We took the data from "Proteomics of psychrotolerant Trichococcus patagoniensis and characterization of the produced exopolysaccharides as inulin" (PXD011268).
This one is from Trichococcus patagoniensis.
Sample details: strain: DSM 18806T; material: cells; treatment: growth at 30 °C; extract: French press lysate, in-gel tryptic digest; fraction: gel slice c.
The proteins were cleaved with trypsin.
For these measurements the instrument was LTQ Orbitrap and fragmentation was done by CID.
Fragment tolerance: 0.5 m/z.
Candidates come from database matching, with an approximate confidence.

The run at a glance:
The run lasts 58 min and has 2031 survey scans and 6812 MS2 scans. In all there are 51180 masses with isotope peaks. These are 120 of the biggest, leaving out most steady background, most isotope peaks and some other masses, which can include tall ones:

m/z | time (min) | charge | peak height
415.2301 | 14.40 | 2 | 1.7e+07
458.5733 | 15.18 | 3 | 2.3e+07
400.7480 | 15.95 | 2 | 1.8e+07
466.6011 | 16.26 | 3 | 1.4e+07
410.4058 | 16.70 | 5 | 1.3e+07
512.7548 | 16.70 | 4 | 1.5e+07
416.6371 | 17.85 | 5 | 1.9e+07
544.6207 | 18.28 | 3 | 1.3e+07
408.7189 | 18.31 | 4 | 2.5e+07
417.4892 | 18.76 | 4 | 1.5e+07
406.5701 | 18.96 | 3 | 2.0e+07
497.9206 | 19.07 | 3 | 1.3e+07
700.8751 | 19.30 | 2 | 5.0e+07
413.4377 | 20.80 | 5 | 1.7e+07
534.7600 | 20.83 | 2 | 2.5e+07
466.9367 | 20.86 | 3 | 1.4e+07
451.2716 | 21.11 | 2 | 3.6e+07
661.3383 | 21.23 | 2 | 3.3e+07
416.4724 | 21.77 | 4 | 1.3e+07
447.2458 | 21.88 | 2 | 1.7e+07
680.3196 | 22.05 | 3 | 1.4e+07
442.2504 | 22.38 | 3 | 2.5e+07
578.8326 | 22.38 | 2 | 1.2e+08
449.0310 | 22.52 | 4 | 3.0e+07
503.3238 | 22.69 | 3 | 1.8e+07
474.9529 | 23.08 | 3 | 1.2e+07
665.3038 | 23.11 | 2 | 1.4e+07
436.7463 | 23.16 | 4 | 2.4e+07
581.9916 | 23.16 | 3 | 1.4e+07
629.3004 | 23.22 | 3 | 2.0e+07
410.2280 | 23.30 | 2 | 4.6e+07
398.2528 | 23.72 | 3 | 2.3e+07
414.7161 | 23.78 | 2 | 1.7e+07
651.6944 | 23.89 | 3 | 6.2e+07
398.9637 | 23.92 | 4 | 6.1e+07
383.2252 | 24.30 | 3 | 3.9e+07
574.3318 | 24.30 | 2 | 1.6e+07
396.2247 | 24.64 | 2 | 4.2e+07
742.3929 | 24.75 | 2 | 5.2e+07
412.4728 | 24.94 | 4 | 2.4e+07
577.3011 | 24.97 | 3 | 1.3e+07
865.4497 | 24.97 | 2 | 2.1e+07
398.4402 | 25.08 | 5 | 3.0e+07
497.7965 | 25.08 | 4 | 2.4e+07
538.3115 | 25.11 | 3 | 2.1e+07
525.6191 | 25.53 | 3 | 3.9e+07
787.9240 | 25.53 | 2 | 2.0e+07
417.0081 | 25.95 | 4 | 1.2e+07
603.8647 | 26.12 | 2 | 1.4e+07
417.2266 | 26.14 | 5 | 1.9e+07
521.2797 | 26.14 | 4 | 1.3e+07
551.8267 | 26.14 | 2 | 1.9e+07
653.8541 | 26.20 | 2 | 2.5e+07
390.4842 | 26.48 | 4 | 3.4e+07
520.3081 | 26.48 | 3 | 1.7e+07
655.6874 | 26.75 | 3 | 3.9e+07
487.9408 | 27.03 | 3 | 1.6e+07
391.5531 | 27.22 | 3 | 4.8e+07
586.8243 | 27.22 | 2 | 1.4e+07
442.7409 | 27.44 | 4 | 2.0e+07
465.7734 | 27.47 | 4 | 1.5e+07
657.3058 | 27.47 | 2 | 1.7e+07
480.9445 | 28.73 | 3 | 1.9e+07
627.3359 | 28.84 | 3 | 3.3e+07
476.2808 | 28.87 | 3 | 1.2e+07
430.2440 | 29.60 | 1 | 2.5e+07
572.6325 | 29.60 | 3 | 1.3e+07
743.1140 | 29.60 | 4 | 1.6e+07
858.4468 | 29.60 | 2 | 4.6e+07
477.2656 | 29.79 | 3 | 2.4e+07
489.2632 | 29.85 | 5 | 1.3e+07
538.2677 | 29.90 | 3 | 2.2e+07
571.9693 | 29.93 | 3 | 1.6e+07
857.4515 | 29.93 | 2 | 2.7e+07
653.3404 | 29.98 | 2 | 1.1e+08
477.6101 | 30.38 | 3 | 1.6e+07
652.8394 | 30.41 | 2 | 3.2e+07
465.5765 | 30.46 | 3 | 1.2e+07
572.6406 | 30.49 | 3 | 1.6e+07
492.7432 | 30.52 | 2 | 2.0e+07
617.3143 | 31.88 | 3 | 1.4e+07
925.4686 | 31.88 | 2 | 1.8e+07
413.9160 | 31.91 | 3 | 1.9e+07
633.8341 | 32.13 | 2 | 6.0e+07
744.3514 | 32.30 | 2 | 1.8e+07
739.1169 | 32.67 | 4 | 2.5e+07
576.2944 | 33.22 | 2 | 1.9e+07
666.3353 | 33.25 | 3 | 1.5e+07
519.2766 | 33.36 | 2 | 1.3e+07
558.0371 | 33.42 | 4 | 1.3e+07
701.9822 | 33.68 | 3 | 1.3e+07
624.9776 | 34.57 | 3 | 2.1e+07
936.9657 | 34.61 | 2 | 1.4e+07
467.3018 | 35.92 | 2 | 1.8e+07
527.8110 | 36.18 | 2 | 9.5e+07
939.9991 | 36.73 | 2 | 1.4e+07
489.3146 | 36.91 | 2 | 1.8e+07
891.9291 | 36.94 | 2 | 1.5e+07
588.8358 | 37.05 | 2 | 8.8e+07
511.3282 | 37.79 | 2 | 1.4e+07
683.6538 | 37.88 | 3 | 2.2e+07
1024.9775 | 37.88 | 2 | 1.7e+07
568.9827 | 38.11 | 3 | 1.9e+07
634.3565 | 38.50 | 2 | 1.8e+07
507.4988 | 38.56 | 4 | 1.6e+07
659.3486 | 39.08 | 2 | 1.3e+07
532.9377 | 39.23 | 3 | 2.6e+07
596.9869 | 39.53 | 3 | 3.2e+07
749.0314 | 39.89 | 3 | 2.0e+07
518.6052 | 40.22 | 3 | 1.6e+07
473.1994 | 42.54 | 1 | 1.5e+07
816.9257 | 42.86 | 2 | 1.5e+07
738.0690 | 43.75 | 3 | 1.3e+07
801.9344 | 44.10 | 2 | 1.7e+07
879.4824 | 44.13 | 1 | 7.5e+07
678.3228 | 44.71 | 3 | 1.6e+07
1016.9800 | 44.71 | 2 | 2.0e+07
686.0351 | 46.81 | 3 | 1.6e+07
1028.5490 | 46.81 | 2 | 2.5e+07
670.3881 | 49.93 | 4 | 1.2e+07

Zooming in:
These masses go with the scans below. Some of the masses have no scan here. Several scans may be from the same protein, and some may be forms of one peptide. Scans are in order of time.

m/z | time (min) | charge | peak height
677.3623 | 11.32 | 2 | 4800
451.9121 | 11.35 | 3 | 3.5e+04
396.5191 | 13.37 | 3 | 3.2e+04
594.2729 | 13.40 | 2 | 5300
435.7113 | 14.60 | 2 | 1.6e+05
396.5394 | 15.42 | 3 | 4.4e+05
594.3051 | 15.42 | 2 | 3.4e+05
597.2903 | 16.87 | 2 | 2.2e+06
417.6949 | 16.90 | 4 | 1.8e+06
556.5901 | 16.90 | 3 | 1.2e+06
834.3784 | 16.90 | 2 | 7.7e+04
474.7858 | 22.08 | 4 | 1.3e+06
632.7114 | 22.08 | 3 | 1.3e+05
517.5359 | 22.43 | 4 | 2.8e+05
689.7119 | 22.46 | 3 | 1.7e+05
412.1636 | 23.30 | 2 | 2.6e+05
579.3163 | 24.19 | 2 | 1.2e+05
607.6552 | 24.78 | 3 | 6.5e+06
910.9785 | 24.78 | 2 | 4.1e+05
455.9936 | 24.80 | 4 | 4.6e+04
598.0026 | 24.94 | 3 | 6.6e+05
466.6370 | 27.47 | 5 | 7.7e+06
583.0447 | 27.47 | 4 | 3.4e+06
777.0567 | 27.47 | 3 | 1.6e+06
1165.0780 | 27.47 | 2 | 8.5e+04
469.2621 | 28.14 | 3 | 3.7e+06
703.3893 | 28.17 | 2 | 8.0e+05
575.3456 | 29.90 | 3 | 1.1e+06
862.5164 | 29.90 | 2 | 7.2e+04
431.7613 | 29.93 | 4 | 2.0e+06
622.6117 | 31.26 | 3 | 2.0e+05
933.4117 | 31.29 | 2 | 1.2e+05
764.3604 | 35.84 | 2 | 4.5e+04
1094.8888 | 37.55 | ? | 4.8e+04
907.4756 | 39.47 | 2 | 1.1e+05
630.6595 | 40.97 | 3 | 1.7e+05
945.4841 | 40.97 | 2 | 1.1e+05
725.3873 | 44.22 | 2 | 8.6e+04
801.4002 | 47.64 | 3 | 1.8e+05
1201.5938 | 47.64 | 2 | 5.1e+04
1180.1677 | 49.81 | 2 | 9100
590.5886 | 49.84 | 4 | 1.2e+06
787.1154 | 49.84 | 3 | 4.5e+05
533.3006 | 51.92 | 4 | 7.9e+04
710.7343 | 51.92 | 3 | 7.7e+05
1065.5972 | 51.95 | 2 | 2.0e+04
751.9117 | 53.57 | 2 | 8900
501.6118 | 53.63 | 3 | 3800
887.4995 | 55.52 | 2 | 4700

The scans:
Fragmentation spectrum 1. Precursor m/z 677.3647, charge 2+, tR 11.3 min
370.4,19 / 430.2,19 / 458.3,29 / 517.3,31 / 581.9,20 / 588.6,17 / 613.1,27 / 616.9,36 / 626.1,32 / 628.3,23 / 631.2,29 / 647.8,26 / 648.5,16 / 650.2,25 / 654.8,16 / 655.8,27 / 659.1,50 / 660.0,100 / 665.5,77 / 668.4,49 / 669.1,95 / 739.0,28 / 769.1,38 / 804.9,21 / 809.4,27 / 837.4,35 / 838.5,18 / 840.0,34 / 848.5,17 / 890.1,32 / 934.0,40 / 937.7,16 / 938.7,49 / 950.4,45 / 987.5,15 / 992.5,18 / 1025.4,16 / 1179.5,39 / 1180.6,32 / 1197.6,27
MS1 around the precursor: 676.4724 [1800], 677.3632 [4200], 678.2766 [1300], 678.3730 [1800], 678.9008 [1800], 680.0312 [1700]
Match: RGDEHIELTKR
Reliability: 0.98
Next best: -
Interpreted peaks: a4 = 430.2, b4 = 458.3, y4 = 517.3, prec-18^2+ = 668.4, a7 = 809.4, b7 = 837.4, b7 13C = 838.5, b8 = 950.4, y8 = 1025.4, b10 = 1179.5, b10 13C = 1180.6, y10 = 1197.6

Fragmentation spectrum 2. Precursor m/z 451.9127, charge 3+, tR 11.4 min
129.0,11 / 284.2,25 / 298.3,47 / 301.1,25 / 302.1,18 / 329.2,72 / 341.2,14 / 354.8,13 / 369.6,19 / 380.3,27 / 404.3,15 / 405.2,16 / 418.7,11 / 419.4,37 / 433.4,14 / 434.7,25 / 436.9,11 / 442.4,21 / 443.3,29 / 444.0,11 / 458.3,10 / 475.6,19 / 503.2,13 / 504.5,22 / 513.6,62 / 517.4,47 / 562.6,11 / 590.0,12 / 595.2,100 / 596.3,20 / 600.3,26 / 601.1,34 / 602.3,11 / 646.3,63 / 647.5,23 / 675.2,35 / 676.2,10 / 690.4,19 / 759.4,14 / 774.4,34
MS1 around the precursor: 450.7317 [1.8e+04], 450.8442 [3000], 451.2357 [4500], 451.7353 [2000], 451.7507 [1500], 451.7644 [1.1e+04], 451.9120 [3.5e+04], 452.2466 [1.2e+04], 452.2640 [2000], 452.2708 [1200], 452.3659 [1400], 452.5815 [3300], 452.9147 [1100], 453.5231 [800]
Match: RGDEHIELTKR
Reliability: 0.99
Next best: -
Interpreted peaks: a1 = 129.0, b5^2+ = 298.3, a3 = 301.1, b3 = 329.2, b6^2+ = 354.8, y6^2+ = 380.3, y3 = 404.3, b7^2+ = 419.4, b4 = 458.3, b8^2+ = 475.6, y8-18^2+ = 504.5, y8^2+ = 513.6, y4 = 517.4, b5 = 595.2, b5 13C = 596.3, y5 = 646.3, y5 13C = 647.5, y6 = 759.4

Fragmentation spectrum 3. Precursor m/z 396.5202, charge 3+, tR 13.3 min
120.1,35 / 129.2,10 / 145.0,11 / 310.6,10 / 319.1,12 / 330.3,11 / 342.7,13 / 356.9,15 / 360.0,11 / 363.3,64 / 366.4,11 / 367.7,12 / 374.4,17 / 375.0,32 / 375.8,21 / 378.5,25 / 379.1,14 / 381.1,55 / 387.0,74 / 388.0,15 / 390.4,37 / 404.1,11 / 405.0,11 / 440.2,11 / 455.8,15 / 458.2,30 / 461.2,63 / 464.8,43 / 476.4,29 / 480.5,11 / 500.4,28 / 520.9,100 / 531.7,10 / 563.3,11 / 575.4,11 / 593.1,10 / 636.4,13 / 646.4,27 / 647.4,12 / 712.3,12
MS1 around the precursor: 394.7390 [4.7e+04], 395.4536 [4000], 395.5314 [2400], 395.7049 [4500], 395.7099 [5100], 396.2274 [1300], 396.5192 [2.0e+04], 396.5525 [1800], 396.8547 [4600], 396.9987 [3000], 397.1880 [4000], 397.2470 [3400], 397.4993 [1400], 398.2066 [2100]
Match: FKEM[Oxidation]C[Carbamidomethyl]LSEK
Reliability: 0.99
Next best: -
Interpreted peaks: imm. F = 120.1, y1-18 = 129.2, y5^2+ = 319.1, b5^2+ = 356.9, y3 = 363.3, y4 = 476.4, y8^2+ = 520.9, y5 = 636.4, b5 = 712.3

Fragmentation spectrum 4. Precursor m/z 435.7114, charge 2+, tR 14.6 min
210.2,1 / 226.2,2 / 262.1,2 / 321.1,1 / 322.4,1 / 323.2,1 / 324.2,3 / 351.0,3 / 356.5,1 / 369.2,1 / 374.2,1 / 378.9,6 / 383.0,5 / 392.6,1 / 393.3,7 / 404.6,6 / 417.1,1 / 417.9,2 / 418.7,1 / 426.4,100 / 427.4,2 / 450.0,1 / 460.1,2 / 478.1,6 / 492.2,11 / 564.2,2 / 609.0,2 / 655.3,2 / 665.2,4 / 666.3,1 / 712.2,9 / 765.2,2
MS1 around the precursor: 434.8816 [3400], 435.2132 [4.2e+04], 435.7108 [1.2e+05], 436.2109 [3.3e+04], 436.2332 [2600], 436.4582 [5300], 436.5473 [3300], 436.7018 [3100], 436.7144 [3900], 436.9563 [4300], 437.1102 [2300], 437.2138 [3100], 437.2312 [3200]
Match: GTGYVMRS
Reliability: 0.99
Next best: -
Interpreted peaks: y2 = 262.1, a4 = 351.0, b4 = 378.9, y3 = 393.3, prec-18^2+ = 426.4, b5-18 = 460.1, b5 = 478.1, y4 = 492.2, y6 = 712.2, b7 = 765.2

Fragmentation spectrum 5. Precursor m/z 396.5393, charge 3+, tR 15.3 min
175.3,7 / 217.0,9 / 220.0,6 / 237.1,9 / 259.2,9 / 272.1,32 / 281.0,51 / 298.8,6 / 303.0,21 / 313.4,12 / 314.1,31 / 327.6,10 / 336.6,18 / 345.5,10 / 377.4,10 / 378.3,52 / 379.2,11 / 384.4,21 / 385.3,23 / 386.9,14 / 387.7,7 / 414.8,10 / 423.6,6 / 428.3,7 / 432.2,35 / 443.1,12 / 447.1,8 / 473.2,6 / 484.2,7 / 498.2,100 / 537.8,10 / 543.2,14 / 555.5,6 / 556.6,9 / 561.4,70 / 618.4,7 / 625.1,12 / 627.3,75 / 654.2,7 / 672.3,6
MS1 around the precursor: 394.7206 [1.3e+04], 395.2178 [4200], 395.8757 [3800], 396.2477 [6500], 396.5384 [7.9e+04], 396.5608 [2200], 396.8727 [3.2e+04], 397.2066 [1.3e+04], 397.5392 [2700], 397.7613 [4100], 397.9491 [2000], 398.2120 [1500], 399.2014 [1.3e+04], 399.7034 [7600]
Match: RIDIEEEQR
Reliability: 0.99
Next best: -
Interpreted peaks: y1 = 175.3, y4^2+ = 281.0, y2 = 303.0, b5^2+ = 314.1, y5^2+ = 345.5, b3 = 385.3, y3 = 432.2, b7^2+ = 443.1, b4 = 498.2, y4 = 561.4, b5 = 627.3, y5-18 = 672.3

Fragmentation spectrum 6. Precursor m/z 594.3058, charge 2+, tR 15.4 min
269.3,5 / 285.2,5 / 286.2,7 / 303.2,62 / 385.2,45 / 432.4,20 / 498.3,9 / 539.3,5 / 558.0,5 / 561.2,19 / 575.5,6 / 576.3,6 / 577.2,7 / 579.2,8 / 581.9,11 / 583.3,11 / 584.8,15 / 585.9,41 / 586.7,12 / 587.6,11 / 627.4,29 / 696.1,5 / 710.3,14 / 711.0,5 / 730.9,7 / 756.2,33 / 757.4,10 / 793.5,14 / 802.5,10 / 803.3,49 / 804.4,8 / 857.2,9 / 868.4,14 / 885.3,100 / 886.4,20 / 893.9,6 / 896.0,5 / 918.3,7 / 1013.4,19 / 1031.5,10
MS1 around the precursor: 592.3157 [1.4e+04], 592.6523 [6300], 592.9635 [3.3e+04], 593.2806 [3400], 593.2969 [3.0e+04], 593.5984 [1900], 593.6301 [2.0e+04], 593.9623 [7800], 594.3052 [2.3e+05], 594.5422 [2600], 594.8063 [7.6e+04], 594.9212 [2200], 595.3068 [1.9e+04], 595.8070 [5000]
Same neutral mass as scan 5, at another charge and at about the same time. Recurring here: scan 5's b3, b4, b5, y2, y3 and y4.
Match: RIDIEEEQR
Reliability: 0.99
Next best: -
Interpreted peaks: y2-18 = 285.2, y2-17 = 286.2, y2 = 303.2, b3 = 385.2, y3 = 432.4, b4 = 498.3, y4 = 561.2, b5 = 627.4, b6 = 756.2, b6 13C = 757.4, y6 = 803.3, y6 13C = 804.4, b7-17 = 868.4, b7 = 885.3, b7 13C = 886.4, y7 = 918.3, b8 = 1013.4, y8 = 1031.5

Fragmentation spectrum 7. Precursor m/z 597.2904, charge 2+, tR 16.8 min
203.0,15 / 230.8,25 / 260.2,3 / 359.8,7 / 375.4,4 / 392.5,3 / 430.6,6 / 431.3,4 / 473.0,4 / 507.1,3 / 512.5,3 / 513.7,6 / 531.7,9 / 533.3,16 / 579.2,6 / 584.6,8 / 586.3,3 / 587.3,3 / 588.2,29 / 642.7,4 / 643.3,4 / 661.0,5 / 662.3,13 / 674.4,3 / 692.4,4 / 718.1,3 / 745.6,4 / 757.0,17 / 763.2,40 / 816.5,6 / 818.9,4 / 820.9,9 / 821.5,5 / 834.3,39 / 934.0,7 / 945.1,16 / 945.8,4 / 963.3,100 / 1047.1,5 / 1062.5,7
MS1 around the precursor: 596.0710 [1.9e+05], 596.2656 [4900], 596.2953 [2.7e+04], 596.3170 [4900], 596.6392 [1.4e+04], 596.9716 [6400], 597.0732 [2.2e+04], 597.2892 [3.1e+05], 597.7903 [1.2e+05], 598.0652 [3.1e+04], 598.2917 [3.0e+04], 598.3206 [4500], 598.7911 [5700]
Match: MVEATEGTDLK
Reliability: 0.99
Next best: -
Interpreted peaks: a2 = 203.0, b2 = 230.8, y2 = 260.2, b3 = 359.8, y10^2+ = 531.7, y5 = 533.3, prec-18^2+ = 588.2, b6 = 661.0, y6 = 662.3, b7 = 718.1, y7 = 763.2, y8 = 834.3, y9 = 963.3, b10 = 1047.1, y10 = 1062.5

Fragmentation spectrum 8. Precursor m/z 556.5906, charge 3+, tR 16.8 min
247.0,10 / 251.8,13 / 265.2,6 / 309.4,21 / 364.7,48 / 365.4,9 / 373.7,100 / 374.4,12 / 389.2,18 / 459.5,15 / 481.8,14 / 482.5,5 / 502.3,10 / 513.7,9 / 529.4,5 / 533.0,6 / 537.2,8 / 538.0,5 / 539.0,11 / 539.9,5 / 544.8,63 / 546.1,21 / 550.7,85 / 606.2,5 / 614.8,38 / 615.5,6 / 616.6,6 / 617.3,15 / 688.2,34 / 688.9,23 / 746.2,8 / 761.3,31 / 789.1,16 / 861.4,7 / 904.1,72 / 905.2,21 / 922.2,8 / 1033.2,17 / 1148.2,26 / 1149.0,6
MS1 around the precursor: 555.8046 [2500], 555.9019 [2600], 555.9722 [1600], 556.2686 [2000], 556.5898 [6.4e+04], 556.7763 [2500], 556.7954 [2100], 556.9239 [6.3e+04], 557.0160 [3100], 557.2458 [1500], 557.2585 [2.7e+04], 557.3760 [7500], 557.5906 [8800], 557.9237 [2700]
Match: EYFHETDEDINKK
Reliability: 0.99
Next best: -
Interpreted peaks: y4^2+ = 251.8, a2 = 265.2, y5^2+ = 309.4, y9^3+ = 364.7, y6^2+ = 373.7, y3 = 389.2, y11^3+ = 459.5, y8^2+ = 481.8, y4 = 502.3, y12^3+ = 513.7, y9-18^2+ = 537.2, y9^2+ = 546.1, prec-18^3+ = 550.7, y10^2+ = 614.8, y5 = 617.3, y11^2+ or b5-18 = 688.2, y6 = 746.2, b12^2+ = 761.3, y7 = 861.4, b7 = 922.2

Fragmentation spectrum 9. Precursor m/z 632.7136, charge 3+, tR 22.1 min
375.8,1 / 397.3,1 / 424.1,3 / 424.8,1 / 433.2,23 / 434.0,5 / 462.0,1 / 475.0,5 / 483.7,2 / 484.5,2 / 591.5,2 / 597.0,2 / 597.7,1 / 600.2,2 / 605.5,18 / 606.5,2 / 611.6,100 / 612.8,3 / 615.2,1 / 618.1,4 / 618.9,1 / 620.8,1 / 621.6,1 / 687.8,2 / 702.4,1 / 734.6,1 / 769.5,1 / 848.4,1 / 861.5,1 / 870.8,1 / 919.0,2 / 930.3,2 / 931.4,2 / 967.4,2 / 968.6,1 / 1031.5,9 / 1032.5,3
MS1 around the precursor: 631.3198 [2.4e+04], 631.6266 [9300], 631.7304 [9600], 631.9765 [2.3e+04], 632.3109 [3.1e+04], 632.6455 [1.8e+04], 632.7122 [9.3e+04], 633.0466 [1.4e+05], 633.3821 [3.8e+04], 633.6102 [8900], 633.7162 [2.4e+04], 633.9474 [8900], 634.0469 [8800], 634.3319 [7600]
Match: RLRPVKDTPIIIM[Oxidation]TAR
Reliability: 0.90
Next best: -
Interpreted peaks: b7^2+ = 433.2, b8-18^2+ = 475.0, b5-17 = 605.5, b5-17 13C = 606.5, y12^2+ = 687.8, y8 = 930.3, y9 = 1031.5, y9 13C = 1032.5

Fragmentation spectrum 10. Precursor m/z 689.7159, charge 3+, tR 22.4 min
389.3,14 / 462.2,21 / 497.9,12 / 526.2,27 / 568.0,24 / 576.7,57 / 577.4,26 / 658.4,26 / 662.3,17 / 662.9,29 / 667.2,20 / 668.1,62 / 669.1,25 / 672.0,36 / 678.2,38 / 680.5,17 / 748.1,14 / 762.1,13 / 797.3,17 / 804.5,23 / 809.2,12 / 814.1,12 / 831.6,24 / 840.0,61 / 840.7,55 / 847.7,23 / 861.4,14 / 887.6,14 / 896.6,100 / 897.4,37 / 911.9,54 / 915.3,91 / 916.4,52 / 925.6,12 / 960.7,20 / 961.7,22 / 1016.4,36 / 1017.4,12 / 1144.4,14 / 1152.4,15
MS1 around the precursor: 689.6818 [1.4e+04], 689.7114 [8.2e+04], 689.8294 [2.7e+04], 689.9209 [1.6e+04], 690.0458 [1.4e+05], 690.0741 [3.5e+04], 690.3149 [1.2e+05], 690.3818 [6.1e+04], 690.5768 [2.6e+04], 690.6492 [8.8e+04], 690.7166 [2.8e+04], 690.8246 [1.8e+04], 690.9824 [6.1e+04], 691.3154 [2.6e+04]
Match: M[Oxidation]KIALVHNQTPETLSVAAK
Reliability: 0.99
Next best: -
Interpreted peaks: b8^2+ = 462.2, b9^2+ = 526.2, b10^2+ = 576.7, b6 = 672.0, y14^2+ = 748.1, b14^2+ = 797.3, y15^2+ = 804.5, b7 = 809.2, y16^2+ = 840.0, b15^2+ = 840.7, y17^2+ = 896.6, y9 = 915.3, y9 13C = 916.4, b17^2+ = 925.6, y18^2+ or b18^2+ = 960.7, y10 = 1016.4, y10 13C = 1017.4, y11 = 1144.4, b10 = 1152.4

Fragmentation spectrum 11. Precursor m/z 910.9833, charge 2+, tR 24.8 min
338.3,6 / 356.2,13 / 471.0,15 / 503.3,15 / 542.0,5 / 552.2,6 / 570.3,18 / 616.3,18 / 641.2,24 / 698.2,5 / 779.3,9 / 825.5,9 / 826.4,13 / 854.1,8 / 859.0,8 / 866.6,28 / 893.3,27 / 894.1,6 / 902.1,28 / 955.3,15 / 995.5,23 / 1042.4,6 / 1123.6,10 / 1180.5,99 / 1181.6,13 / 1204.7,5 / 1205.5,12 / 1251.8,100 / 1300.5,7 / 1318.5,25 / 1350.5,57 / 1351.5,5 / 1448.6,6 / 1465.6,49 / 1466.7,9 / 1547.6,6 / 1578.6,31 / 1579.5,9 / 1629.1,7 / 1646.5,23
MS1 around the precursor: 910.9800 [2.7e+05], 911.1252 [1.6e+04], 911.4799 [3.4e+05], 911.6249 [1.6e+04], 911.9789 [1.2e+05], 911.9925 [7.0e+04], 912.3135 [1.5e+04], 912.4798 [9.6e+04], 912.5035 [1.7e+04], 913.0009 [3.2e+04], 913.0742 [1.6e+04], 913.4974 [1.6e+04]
Match: NKIDVAGQESYIQTVR
Reliability: 0.99
Next best: -
Interpreted peaks: b3-18 = 338.3, b3 = 356.2, b4 = 471.0, y4 = 503.3, a5 = 542.0, b5-18 = 552.2, b5 = 570.3, y5 = 616.3, b6 = 641.2, b7 = 698.2, y6 = 779.3, b8 = 826.4, y15^2+ = 854.1, y7 = 866.6, prec-18^2+ = 902.1, b9 = 955.3, y8 = 995.5, b10 = 1042.4, y9 = 1123.6, y10 = 1180.5, y10 13C = 1181.6, b11 = 1205.5, y11 = 1251.8, b12-18 = 1300.5, b12 = 1318.5, y12 = 1350.5, y12 13C = 1351.5, y13-17 = 1448.6, y13 = 1465.6, y13 13C = 1466.7, b14 = 1547.6, y14 = 1578.6, y14 13C = 1579.5, b15 = 1646.5

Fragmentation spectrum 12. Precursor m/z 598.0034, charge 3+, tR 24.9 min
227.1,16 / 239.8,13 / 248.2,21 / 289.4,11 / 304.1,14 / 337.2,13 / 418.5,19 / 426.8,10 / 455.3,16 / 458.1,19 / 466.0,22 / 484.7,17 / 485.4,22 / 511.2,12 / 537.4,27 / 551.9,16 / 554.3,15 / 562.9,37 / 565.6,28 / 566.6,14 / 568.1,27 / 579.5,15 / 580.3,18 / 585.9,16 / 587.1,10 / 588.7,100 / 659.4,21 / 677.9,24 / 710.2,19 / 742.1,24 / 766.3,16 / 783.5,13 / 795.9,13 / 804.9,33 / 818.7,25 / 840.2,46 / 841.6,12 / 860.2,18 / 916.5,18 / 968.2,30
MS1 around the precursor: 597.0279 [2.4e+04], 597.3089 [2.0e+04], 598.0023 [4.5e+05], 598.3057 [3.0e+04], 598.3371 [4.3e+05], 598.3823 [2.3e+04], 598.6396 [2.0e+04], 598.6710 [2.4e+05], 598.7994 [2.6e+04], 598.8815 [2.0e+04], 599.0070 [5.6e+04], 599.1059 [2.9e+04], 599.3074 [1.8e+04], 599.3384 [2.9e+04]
Match: IALVHNQTPETLSVAAK
Reliability: 0.40
Next best: -
Interpreted peaks: y3 = 289.4, y13^3+ = 466.0, y6 = 588.7, b12^2+ = 659.4, y15^2+ = 804.9, y8 = 818.7, y16^2+ = 840.2

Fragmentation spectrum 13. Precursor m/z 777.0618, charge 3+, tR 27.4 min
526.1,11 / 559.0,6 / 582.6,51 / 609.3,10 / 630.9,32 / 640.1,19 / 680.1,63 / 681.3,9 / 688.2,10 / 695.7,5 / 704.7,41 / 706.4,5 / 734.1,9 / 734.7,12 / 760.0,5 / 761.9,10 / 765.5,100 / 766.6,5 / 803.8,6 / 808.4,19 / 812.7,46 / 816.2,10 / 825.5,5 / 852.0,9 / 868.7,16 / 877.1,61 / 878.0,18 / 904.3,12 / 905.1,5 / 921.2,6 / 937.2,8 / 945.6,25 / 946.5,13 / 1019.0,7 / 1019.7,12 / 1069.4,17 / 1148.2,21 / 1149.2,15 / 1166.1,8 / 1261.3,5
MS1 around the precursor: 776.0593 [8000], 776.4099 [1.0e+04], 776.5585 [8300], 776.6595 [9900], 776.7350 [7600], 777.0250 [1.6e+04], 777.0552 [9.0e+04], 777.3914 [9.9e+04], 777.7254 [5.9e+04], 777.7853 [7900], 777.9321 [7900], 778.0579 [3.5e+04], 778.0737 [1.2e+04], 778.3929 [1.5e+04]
Compared with scan 8, this peptide measures about 661.41 Da heavier. Shifted by that mass, divided by the ion's charge: scan 8's y4^2+ to 582.6 (y10^2+ here), y6^2+ to 704.7 (y12^2+ here), y8^2+ to 812.7 (y14^2+ here), y9^2+ to 877.1 (y15^2+ here), y10^2+ to 945.6 (y16^2+ here).
Match: EYFHETDEDINKKAHAILR
Reliability: 0.99
Next best: -
Interpreted peaks: b8^2+ or y9^2+ = 526.1, b4-18 = 559.0, y10^2+ = 582.6, y5 = 609.3, y16^3+ or y11-18^2+ = 630.9, y11^2+ or b10^2+ = 640.1, y6 = 680.1, y6 13C = 681.3, b5-18 or b11-18^2+ = 688.2, y12^2+ = 704.7, b5 = 706.4, y18^3+ = 734.1, y13^2+ = 761.9, y7 = 808.4, y14^2+ = 812.7, b13-18^2+ = 816.2, b13^2+ = 825.5, b14-18^2+ = 852.0, y15^2+ = 877.1, b7-18 = 904.3, b7-18 13C = 905.1, y16^2+ = 945.6, y17^2+ = 1019.0, b18-17^2+ or b18-18^2+ = 1069.4, b9-18 = 1148.2, b9-18 13C = 1149.2, b9 = 1166.1, b10-18 = 1261.3

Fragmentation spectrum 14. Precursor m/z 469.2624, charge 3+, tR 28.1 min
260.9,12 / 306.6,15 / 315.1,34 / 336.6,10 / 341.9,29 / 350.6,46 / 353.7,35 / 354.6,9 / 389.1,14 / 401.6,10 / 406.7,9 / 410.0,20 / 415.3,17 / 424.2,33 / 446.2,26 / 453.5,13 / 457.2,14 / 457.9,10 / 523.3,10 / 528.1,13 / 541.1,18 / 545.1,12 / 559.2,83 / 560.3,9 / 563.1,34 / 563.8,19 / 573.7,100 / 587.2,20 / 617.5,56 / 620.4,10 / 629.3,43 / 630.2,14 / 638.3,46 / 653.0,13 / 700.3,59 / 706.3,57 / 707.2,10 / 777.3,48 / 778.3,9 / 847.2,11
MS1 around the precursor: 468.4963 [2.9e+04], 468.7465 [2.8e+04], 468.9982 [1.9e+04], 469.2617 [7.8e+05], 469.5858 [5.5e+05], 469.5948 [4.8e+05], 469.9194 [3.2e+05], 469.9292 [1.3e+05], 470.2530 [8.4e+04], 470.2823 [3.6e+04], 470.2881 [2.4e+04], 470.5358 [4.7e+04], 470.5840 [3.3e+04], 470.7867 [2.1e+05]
Match: TAKEAQAFIEAVK
Reliability: 0.99
Next best: -
Interpreted peaks: b6^2+ = 315.1, b7^2+ = 350.6, y6^2+ = 353.7, y7^2+ = 389.1, b8-18^2+ = 415.3, b8^2+ = 424.2, y4 = 446.2, b10^2+ = 545.1, y5 = 559.2, y5 13C = 560.3, y11^2+ = 617.5, b6 = 629.3, y12^2+ = 653.0, b7 = 700.3, y6 = 706.3, y6 13C = 707.2, y7 = 777.3, y7 13C = 778.3, b8 = 847.2

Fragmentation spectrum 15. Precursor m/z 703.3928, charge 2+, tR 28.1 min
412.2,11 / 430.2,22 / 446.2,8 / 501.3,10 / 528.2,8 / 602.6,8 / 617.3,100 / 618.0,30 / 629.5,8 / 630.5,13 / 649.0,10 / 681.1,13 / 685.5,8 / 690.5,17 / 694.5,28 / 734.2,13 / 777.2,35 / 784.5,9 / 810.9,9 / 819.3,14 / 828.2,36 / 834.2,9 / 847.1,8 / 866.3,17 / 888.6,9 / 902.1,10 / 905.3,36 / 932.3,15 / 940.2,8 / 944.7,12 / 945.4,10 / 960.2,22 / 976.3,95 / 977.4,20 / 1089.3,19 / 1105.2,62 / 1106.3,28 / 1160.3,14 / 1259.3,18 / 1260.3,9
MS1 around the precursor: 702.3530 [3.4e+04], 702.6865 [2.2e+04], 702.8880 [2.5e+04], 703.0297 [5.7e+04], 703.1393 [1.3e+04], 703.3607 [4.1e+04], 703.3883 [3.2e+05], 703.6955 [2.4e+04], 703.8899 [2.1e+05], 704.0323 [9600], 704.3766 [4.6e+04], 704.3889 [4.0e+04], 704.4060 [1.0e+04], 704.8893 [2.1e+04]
Same neutral mass as scan 14, in a different charge state and at about the same time. Recurring here: that scan's b8, y4, y7 and y11^2+.
Match: TAKEAQAFIEAVK
Reliability: 0.99
Next best: -
Interpreted peaks: b4 = 430.2, y4 = 446.2, y11^2+ = 617.3, y7 = 777.2, b8 = 847.1, y8 = 905.3, a9 = 932.3, b9 = 960.2, y9 = 976.3, y9 13C = 977.4, b10 = 1089.3, y10 = 1105.2, y10 13C = 1106.3, b11 = 1160.3, b12 = 1259.3, b12 13C = 1260.3

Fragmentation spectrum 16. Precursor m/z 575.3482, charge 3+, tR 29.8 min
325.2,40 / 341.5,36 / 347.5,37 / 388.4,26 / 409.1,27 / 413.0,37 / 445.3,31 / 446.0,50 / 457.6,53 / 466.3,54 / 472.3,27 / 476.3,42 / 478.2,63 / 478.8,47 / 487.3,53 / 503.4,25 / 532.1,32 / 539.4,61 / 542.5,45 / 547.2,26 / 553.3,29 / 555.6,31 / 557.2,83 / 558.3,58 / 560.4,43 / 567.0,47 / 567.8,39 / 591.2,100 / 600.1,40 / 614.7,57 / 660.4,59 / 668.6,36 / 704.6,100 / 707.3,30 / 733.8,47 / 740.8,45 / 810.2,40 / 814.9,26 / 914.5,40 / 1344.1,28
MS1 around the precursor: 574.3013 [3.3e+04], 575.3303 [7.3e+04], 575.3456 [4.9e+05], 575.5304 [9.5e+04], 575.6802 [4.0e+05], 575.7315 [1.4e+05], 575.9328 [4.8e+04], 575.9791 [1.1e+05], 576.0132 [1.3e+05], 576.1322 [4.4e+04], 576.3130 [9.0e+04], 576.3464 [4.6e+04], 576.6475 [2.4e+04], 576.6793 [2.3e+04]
Match: LRPVKDTPIIIMTAR
Reliability: 0.99
Next best: -
Interpreted peaks: y7^2+ = 409.1, y8^2+ = 457.6, b4 = 466.3, y4 = 478.2, y5 = 591.2, y6 = 704.6, y8 = 914.5

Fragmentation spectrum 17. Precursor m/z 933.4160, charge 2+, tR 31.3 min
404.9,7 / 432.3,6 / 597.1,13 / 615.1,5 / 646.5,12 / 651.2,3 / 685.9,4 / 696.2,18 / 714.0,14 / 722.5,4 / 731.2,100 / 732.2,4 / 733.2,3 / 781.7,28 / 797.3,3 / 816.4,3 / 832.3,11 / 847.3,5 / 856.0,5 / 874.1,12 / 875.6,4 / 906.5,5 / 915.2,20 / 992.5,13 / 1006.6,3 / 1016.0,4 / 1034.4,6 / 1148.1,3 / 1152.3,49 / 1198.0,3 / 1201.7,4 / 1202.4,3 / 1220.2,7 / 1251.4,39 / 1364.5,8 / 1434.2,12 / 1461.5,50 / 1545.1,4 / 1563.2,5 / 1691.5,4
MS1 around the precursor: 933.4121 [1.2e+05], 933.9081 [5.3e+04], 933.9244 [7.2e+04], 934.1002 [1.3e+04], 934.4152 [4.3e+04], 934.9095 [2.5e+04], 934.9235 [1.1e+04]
Match: N[Deamidated]GMTPIVC[Carbamidomethyl]C[Carbamidomethyl]GETLEQR
Reliability: 0.99
Next best: -
Interpreted peaks: b4 = 404.9, y3 = 432.3, b6-18 = 597.1, b6 = 615.1, y5 = 646.5, b7-18 = 696.2, b7 = 714.0, y12^2+ = 731.2, y13^2+ = 781.7, y7 = 832.3, y14^2+ = 847.3, b8 = 874.1, y15^2+ = 875.6, y8 = 992.5, b9 = 1034.4, y9 = 1152.3, b11-18 = 1202.4, b11 = 1220.2, y10 = 1251.4, y11 = 1364.5, b13 = 1434.2, y12 = 1461.5, b15 = 1691.5

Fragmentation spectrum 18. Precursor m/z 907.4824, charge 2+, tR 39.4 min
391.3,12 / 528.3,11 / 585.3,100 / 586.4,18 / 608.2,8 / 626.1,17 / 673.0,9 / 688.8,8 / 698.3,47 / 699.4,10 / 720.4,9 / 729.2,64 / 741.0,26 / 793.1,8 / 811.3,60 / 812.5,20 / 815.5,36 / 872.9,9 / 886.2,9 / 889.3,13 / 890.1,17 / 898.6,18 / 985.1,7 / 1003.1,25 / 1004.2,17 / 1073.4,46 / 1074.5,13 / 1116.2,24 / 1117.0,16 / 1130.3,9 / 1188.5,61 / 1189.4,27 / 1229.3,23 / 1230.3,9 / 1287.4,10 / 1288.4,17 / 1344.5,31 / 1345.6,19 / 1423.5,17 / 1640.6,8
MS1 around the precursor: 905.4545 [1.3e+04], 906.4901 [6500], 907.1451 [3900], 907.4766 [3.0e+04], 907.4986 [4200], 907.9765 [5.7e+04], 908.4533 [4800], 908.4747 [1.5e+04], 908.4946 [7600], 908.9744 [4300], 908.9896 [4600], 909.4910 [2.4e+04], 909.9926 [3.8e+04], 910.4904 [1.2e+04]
Match: ALGDLGVDYVIIGHSER
Reliability: 0.99
Next best: -
Interpreted peaks: y3 = 391.3, y4 or y9-18^2+ = 528.3, y5 = 585.3, y5 13C = 586.4, b7-18 = 608.2, b7 = 626.1, y12^2+ = 673.0, y6 = 698.3, y6 13C = 699.4, y13-18^2+ = 720.4, y13^2+ = 729.2, b8 = 741.0, y7 = 811.3, y7 13C = 812.5, y15^2+ = 815.5, b9-18 = 886.2, prec-18^2+ = 898.6, b10-18 = 985.1, y9 = 1073.4, y9 13C = 1074.5, y10 = 1188.5, y10 13C = 1189.4, y11 = 1287.4, y12 = 1344.5, y12 13C = 1345.6, b14 = 1423.5

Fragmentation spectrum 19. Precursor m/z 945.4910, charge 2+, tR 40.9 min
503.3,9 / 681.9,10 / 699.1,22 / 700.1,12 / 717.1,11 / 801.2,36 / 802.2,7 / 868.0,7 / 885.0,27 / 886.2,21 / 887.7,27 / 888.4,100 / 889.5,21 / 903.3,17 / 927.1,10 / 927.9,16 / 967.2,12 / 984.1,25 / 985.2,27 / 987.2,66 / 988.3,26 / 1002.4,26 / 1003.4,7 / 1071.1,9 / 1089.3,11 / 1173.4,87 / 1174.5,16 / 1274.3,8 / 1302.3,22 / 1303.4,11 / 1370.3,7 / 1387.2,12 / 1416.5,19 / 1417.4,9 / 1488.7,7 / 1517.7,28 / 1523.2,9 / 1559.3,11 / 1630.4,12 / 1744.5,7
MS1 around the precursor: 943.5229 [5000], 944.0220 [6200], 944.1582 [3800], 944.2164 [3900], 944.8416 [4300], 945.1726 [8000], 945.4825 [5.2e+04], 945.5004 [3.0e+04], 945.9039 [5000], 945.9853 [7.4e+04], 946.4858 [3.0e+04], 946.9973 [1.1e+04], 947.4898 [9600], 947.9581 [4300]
Match: ESGVTNEWVSGQITAALK
Reliability: 0.99
Next best: -
Interpreted peaks: y5 = 503.3, b7-18 = 699.1, b7 = 717.1, y8 = 801.2, y8 13C = 802.2, b8-18 = 885.0, y9 = 888.4, y9 13C = 889.5, b8 = 903.3, b9-18 = 984.1, b9-17 = 985.2, y10 = 987.2, y10 13C = 988.3, b9 = 1002.4, b9 13C = 1003.4, b10-18 = 1071.1, b10 = 1089.3, y11 = 1173.4, y11 13C = 1174.5, b12 = 1274.3, y12 = 1302.3, y12 13C = 1303.4, b13-17 = 1370.3, b13 = 1387.2, y13 = 1416.5, y13 13C = 1417.4, b14 = 1488.7, y14 = 1517.7, b15 = 1559.3, b16 = 1630.4

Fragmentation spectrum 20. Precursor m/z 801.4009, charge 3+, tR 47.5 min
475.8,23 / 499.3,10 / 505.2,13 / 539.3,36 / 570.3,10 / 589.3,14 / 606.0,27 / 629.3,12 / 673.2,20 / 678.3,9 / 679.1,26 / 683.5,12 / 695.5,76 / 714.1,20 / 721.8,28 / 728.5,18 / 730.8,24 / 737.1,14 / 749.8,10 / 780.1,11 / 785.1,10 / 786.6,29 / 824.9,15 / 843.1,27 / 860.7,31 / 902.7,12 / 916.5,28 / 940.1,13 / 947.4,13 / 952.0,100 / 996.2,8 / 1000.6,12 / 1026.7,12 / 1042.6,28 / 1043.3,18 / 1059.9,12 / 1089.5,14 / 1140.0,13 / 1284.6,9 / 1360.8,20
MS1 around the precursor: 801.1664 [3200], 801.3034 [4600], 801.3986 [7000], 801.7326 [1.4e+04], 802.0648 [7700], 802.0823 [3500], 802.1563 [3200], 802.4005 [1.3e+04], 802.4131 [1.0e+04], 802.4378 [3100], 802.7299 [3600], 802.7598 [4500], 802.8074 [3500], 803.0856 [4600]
Match: EFAEENNLDTVSDLAALAPNLR
Reliability: 0.90
Next best: -
Interpreted peaks: y4 = 499.3, y5 = 570.3, y6 = 683.5, y14^2+ = 728.5, y15^2+ = 785.1, b15^2+ = 824.9, b16^2+ = 860.7, b8 = 947.4, b18^2+ = 952.0

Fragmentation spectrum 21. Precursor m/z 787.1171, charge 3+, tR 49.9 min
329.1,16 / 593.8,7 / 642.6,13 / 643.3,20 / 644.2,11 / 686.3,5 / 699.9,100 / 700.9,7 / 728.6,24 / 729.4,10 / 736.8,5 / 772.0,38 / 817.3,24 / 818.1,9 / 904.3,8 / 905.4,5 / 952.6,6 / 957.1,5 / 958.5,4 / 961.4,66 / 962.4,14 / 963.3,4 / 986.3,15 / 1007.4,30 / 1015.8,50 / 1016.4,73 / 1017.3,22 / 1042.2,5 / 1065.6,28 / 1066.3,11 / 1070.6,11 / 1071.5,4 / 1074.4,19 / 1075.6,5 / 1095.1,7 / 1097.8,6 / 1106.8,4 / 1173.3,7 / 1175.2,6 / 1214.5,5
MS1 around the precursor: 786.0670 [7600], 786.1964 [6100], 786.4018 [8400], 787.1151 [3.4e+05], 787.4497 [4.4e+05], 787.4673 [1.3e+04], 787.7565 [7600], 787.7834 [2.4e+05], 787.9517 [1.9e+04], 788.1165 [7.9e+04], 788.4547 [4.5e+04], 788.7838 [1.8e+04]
Match: TKVPAFDKVEAVIGSPALFLEK
Reliability: 0.99
Next best: -
Interpreted peaks: b3 = 329.1, b11^2+ = 593.8, b12^2+ = 643.3, b13^2+ = 699.9, b14^2+ = 728.6, y14^2+ = 736.8, b15^2+ = 772.0, y7 = 817.3, y7 13C = 818.1, y8 = 904.3, y8 13C = 905.4, y9 = 961.4, y9 13C = 962.4, b9 = 986.3, y19-18^2+ or y19-17^2+ = 1007.4, y19^2+ = 1016.4, y20^2+ = 1065.6, y10 = 1074.4

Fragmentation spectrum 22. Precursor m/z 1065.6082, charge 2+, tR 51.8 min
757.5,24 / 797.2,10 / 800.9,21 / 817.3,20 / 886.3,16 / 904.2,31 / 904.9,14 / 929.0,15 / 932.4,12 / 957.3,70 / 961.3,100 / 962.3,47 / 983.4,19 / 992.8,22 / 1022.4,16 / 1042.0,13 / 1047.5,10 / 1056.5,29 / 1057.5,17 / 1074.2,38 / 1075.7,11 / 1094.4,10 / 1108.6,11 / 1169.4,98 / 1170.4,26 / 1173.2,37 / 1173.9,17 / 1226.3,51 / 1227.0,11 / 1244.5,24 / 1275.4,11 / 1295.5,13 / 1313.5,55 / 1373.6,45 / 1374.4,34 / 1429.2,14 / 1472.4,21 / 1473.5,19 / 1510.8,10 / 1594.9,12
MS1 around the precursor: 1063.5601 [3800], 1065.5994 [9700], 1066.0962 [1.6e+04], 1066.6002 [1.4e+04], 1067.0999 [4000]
Relative to scan 21, this peptide measures about 229.13 Da lighter. The peaks in common include that scan's y7, y8, y9 and y10.
Match: VPAFDKVEAVIGSPALFLEK
Reliability: 0.90
Next best: -
Interpreted peaks: y15^2+ = 800.9, y7 = 817.3, b8 = 886.3, y8 = 904.2, b9 = 957.3, y9 = 961.3, y9 13C = 962.3, y10 = 1074.2, b11 = 1169.4, b11 13C = 1170.4, y11 = 1173.2, b12 = 1226.3, y12 = 1244.5, b13-18 = 1295.5, b13 = 1313.5, y13 = 1373.6, y14 = 1472.4, y14 13C = 1473.5, b16 = 1594.9

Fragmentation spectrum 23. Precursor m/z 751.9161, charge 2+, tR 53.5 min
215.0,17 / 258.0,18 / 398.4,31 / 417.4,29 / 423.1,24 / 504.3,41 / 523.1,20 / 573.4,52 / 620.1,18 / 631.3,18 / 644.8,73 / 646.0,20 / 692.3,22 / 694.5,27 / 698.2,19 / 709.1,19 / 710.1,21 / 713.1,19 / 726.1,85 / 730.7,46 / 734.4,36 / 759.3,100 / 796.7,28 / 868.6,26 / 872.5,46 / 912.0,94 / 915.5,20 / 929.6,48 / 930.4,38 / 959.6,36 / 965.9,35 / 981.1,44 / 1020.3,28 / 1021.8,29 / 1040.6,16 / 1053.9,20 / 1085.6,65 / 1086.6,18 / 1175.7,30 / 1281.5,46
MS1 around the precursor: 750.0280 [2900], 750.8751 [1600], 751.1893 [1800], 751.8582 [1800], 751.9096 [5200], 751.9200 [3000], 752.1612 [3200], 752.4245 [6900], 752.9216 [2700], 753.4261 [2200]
Match: TILSESLWGVLER
Reliability: 0.99
Next best: -
Interpreted peaks: b2 = 215.0, y3 = 417.4, y5 = 573.4, b6 = 631.3, y11^2+ = 644.8, y6 = 759.3, y7 = 872.5, y8 = 959.6, y10 = 1175.7

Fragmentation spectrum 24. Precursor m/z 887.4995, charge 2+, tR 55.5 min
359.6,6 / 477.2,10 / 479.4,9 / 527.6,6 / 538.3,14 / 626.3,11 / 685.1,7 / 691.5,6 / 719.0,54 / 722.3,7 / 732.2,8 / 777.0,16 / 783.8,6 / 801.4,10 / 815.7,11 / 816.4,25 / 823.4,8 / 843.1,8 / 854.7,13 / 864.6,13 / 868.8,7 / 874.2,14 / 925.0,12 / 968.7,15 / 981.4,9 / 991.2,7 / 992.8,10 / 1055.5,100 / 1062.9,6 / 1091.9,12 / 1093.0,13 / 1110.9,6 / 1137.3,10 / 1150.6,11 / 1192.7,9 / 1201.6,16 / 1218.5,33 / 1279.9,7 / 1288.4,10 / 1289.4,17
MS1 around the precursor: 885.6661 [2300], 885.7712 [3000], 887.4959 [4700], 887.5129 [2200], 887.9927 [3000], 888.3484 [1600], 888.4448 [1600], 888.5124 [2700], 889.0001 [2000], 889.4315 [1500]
Match: EILEAYPELETLLLK
Reliability: 0.90
Next best: -
Interpreted peaks: b5-18 = 538.3, b6 = 719.0, b7 = 816.4, y9 = 1055.5, y10 = 1218.5, b11 = 1288.4, y11 = 1289.4

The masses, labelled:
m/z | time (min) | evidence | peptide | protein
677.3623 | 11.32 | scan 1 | RGDEHIELTKR | DNA-binding response OmpR family regulator (A0A2T5ILF3)
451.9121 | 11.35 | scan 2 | RGDEHIELTKR | DNA-binding response OmpR family regulator (A0A2T5ILF3)
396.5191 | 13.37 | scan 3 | FKEM[Oxidation]C[Carbamidomethyl]LSEK | nadK
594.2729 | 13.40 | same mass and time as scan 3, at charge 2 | FKEM[Oxidation]C[Carbamidomethyl]LSEK | nadK
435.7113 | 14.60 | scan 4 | GTGYVMRS | DNA-binding response OmpR family regulator (A0A2T5ILF3)
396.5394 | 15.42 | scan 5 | RIDIEEEQR | DNA-binding response OmpR family regulator (A0A2T5ILF3)
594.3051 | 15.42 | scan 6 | RIDIEEEQR | DNA-binding response OmpR family regulator (A0A2T5ILF3)
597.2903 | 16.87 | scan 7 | MVEATEGTDLK | tpiA
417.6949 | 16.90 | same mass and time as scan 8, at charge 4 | EYFHETDEDINKK | tpiA
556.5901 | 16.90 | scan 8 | EYFHETDEDINKK | tpiA
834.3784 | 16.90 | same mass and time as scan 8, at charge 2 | EYFHETDEDINKK | tpiA
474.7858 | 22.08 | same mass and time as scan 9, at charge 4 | RLRPVKDTPIIIM[Oxidation]TAR | DNA-binding response OmpR family regulator (A0A2T5ILF3)
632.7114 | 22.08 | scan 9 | RLRPVKDTPIIIM[Oxidation]TAR | DNA-binding response OmpR family regulator (A0A2T5ILF3)
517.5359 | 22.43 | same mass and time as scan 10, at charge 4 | M[Oxidation]KIALVHNQTPETLSVAAK | nadK
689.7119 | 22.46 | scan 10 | M[Oxidation]KIALVHNQTPETLSVAAK | nadK
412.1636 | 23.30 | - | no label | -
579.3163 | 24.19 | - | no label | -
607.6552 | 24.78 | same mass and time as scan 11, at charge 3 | NKIDVAGQESYIQTVR | DNA-binding response OmpR family regulator (A0A2T5ILF3)
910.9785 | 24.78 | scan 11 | NKIDVAGQESYIQTVR | DNA-binding response OmpR family regulator (A0A2T5ILF3)
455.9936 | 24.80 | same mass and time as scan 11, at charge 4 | NKIDVAGQESYIQTVR | DNA-binding response OmpR family regulator (A0A2T5ILF3)
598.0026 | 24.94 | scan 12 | IALVHNQTPETLSVAAK (only a guess) | nadK, if the peptide is right
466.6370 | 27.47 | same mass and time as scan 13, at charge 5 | EYFHETDEDINKKAHAILR | tpiA
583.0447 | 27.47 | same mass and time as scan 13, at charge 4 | EYFHETDEDINKKAHAILR | tpiA
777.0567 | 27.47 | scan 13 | EYFHETDEDINKKAHAILR | tpiA
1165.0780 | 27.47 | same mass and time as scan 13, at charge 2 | EYFHETDEDINKKAHAILR | tpiA
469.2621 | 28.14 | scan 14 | TAKEAQAFIEAVK | tpiA
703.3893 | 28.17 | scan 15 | TAKEAQAFIEAVK | tpiA
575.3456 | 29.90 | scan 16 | LRPVKDTPIIIMTAR | DNA-binding response OmpR family regulator (A0A2T5ILF3)
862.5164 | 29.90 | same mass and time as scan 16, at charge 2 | LRPVKDTPIIIMTAR | DNA-binding response OmpR family regulator (A0A2T5ILF3)
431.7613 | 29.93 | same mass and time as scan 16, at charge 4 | LRPVKDTPIIIMTAR | DNA-binding response OmpR family regulator (A0A2T5ILF3)
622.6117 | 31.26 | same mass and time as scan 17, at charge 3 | N[Deamidated]GMTPIVC[Carbamidomethyl]C[Carbamidomethyl]GETLEQR | tpiA
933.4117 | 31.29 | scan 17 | N[Deamidated]GMTPIVC[Carbamidomethyl]C[Carbamidomethyl]GETLEQR | tpiA
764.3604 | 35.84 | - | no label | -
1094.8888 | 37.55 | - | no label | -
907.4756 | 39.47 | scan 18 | ALGDLGVDYVIIGHSER | tpiA
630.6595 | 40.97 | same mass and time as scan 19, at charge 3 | ESGVTNEWVSGQITAALK | tpiA
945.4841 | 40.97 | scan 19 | ESGVTNEWVSGQITAALK | tpiA
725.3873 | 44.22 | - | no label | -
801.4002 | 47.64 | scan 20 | EFAEENNLDTVSDLAALAPNLR | Osmoprotectant transport system substrate-binding protein (A0A2T5IMF5)
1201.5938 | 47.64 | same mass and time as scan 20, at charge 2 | EFAEENNLDTVSDLAALAPNLR | Osmoprotectant transport system substrate-binding protein (A0A2T5IMF5)
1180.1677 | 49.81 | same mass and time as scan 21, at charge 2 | TKVPAFDKVEAVIGSPALFLEK | tpiA
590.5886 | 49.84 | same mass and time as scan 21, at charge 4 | TKVPAFDKVEAVIGSPALFLEK | tpiA
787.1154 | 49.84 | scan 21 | TKVPAFDKVEAVIGSPALFLEK | tpiA
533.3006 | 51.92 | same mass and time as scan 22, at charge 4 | VPAFDKVEAVIGSPALFLEK | tpiA
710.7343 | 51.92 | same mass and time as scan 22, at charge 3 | VPAFDKVEAVIGSPALFLEK | tpiA
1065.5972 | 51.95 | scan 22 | VPAFDKVEAVIGSPALFLEK | tpiA
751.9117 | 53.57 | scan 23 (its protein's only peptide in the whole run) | TILSESLWGVLER | Twitching motility protein PilT (A0A2T5IQ97) (rests on one peptide)
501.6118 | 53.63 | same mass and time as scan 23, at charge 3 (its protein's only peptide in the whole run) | TILSESLWGVLER | Twitching motility protein PilT (A0A2T5IQ97) (rests on one peptide)
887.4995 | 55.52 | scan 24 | EILEAYPELETLLLK | Osmoprotectant transport system substrate-binding protein (A0A2T5IMF5)

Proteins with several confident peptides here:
- Scans 1, 2, 4, 5, 6, 9, 11 and 16: 6 peptides of DNA-binding response OmpR family regulator (C8U37_10722, A0A2T5ILF3). These scans cover residues 71-86, 123-131, 154-164 and 210-233 of its 233 residues.
- Scans 3 and 10: 2 peptides of NAD kinase (nadK, A0A2T5IR05). These scans cover residues 1-28 of its 276 residues. Scan 12 may belong here too.
- Scans 7, 8, 13, 14, 15, 17, 18, 19, 21 and 22: 9 peptides of Triosephosphate isomerase (tpiA, A0A2T5IN60). These scans cover residues 15-60, 82-98 and 100-152 of its 251 residues.
- Scans 20 and 24: 2 peptides of Osmoprotectant transport system substrate-binding protein (C8U37_106127, A0A2T5IMF5). These scans cover residues 146-167 and 252-266 of its 316 residues.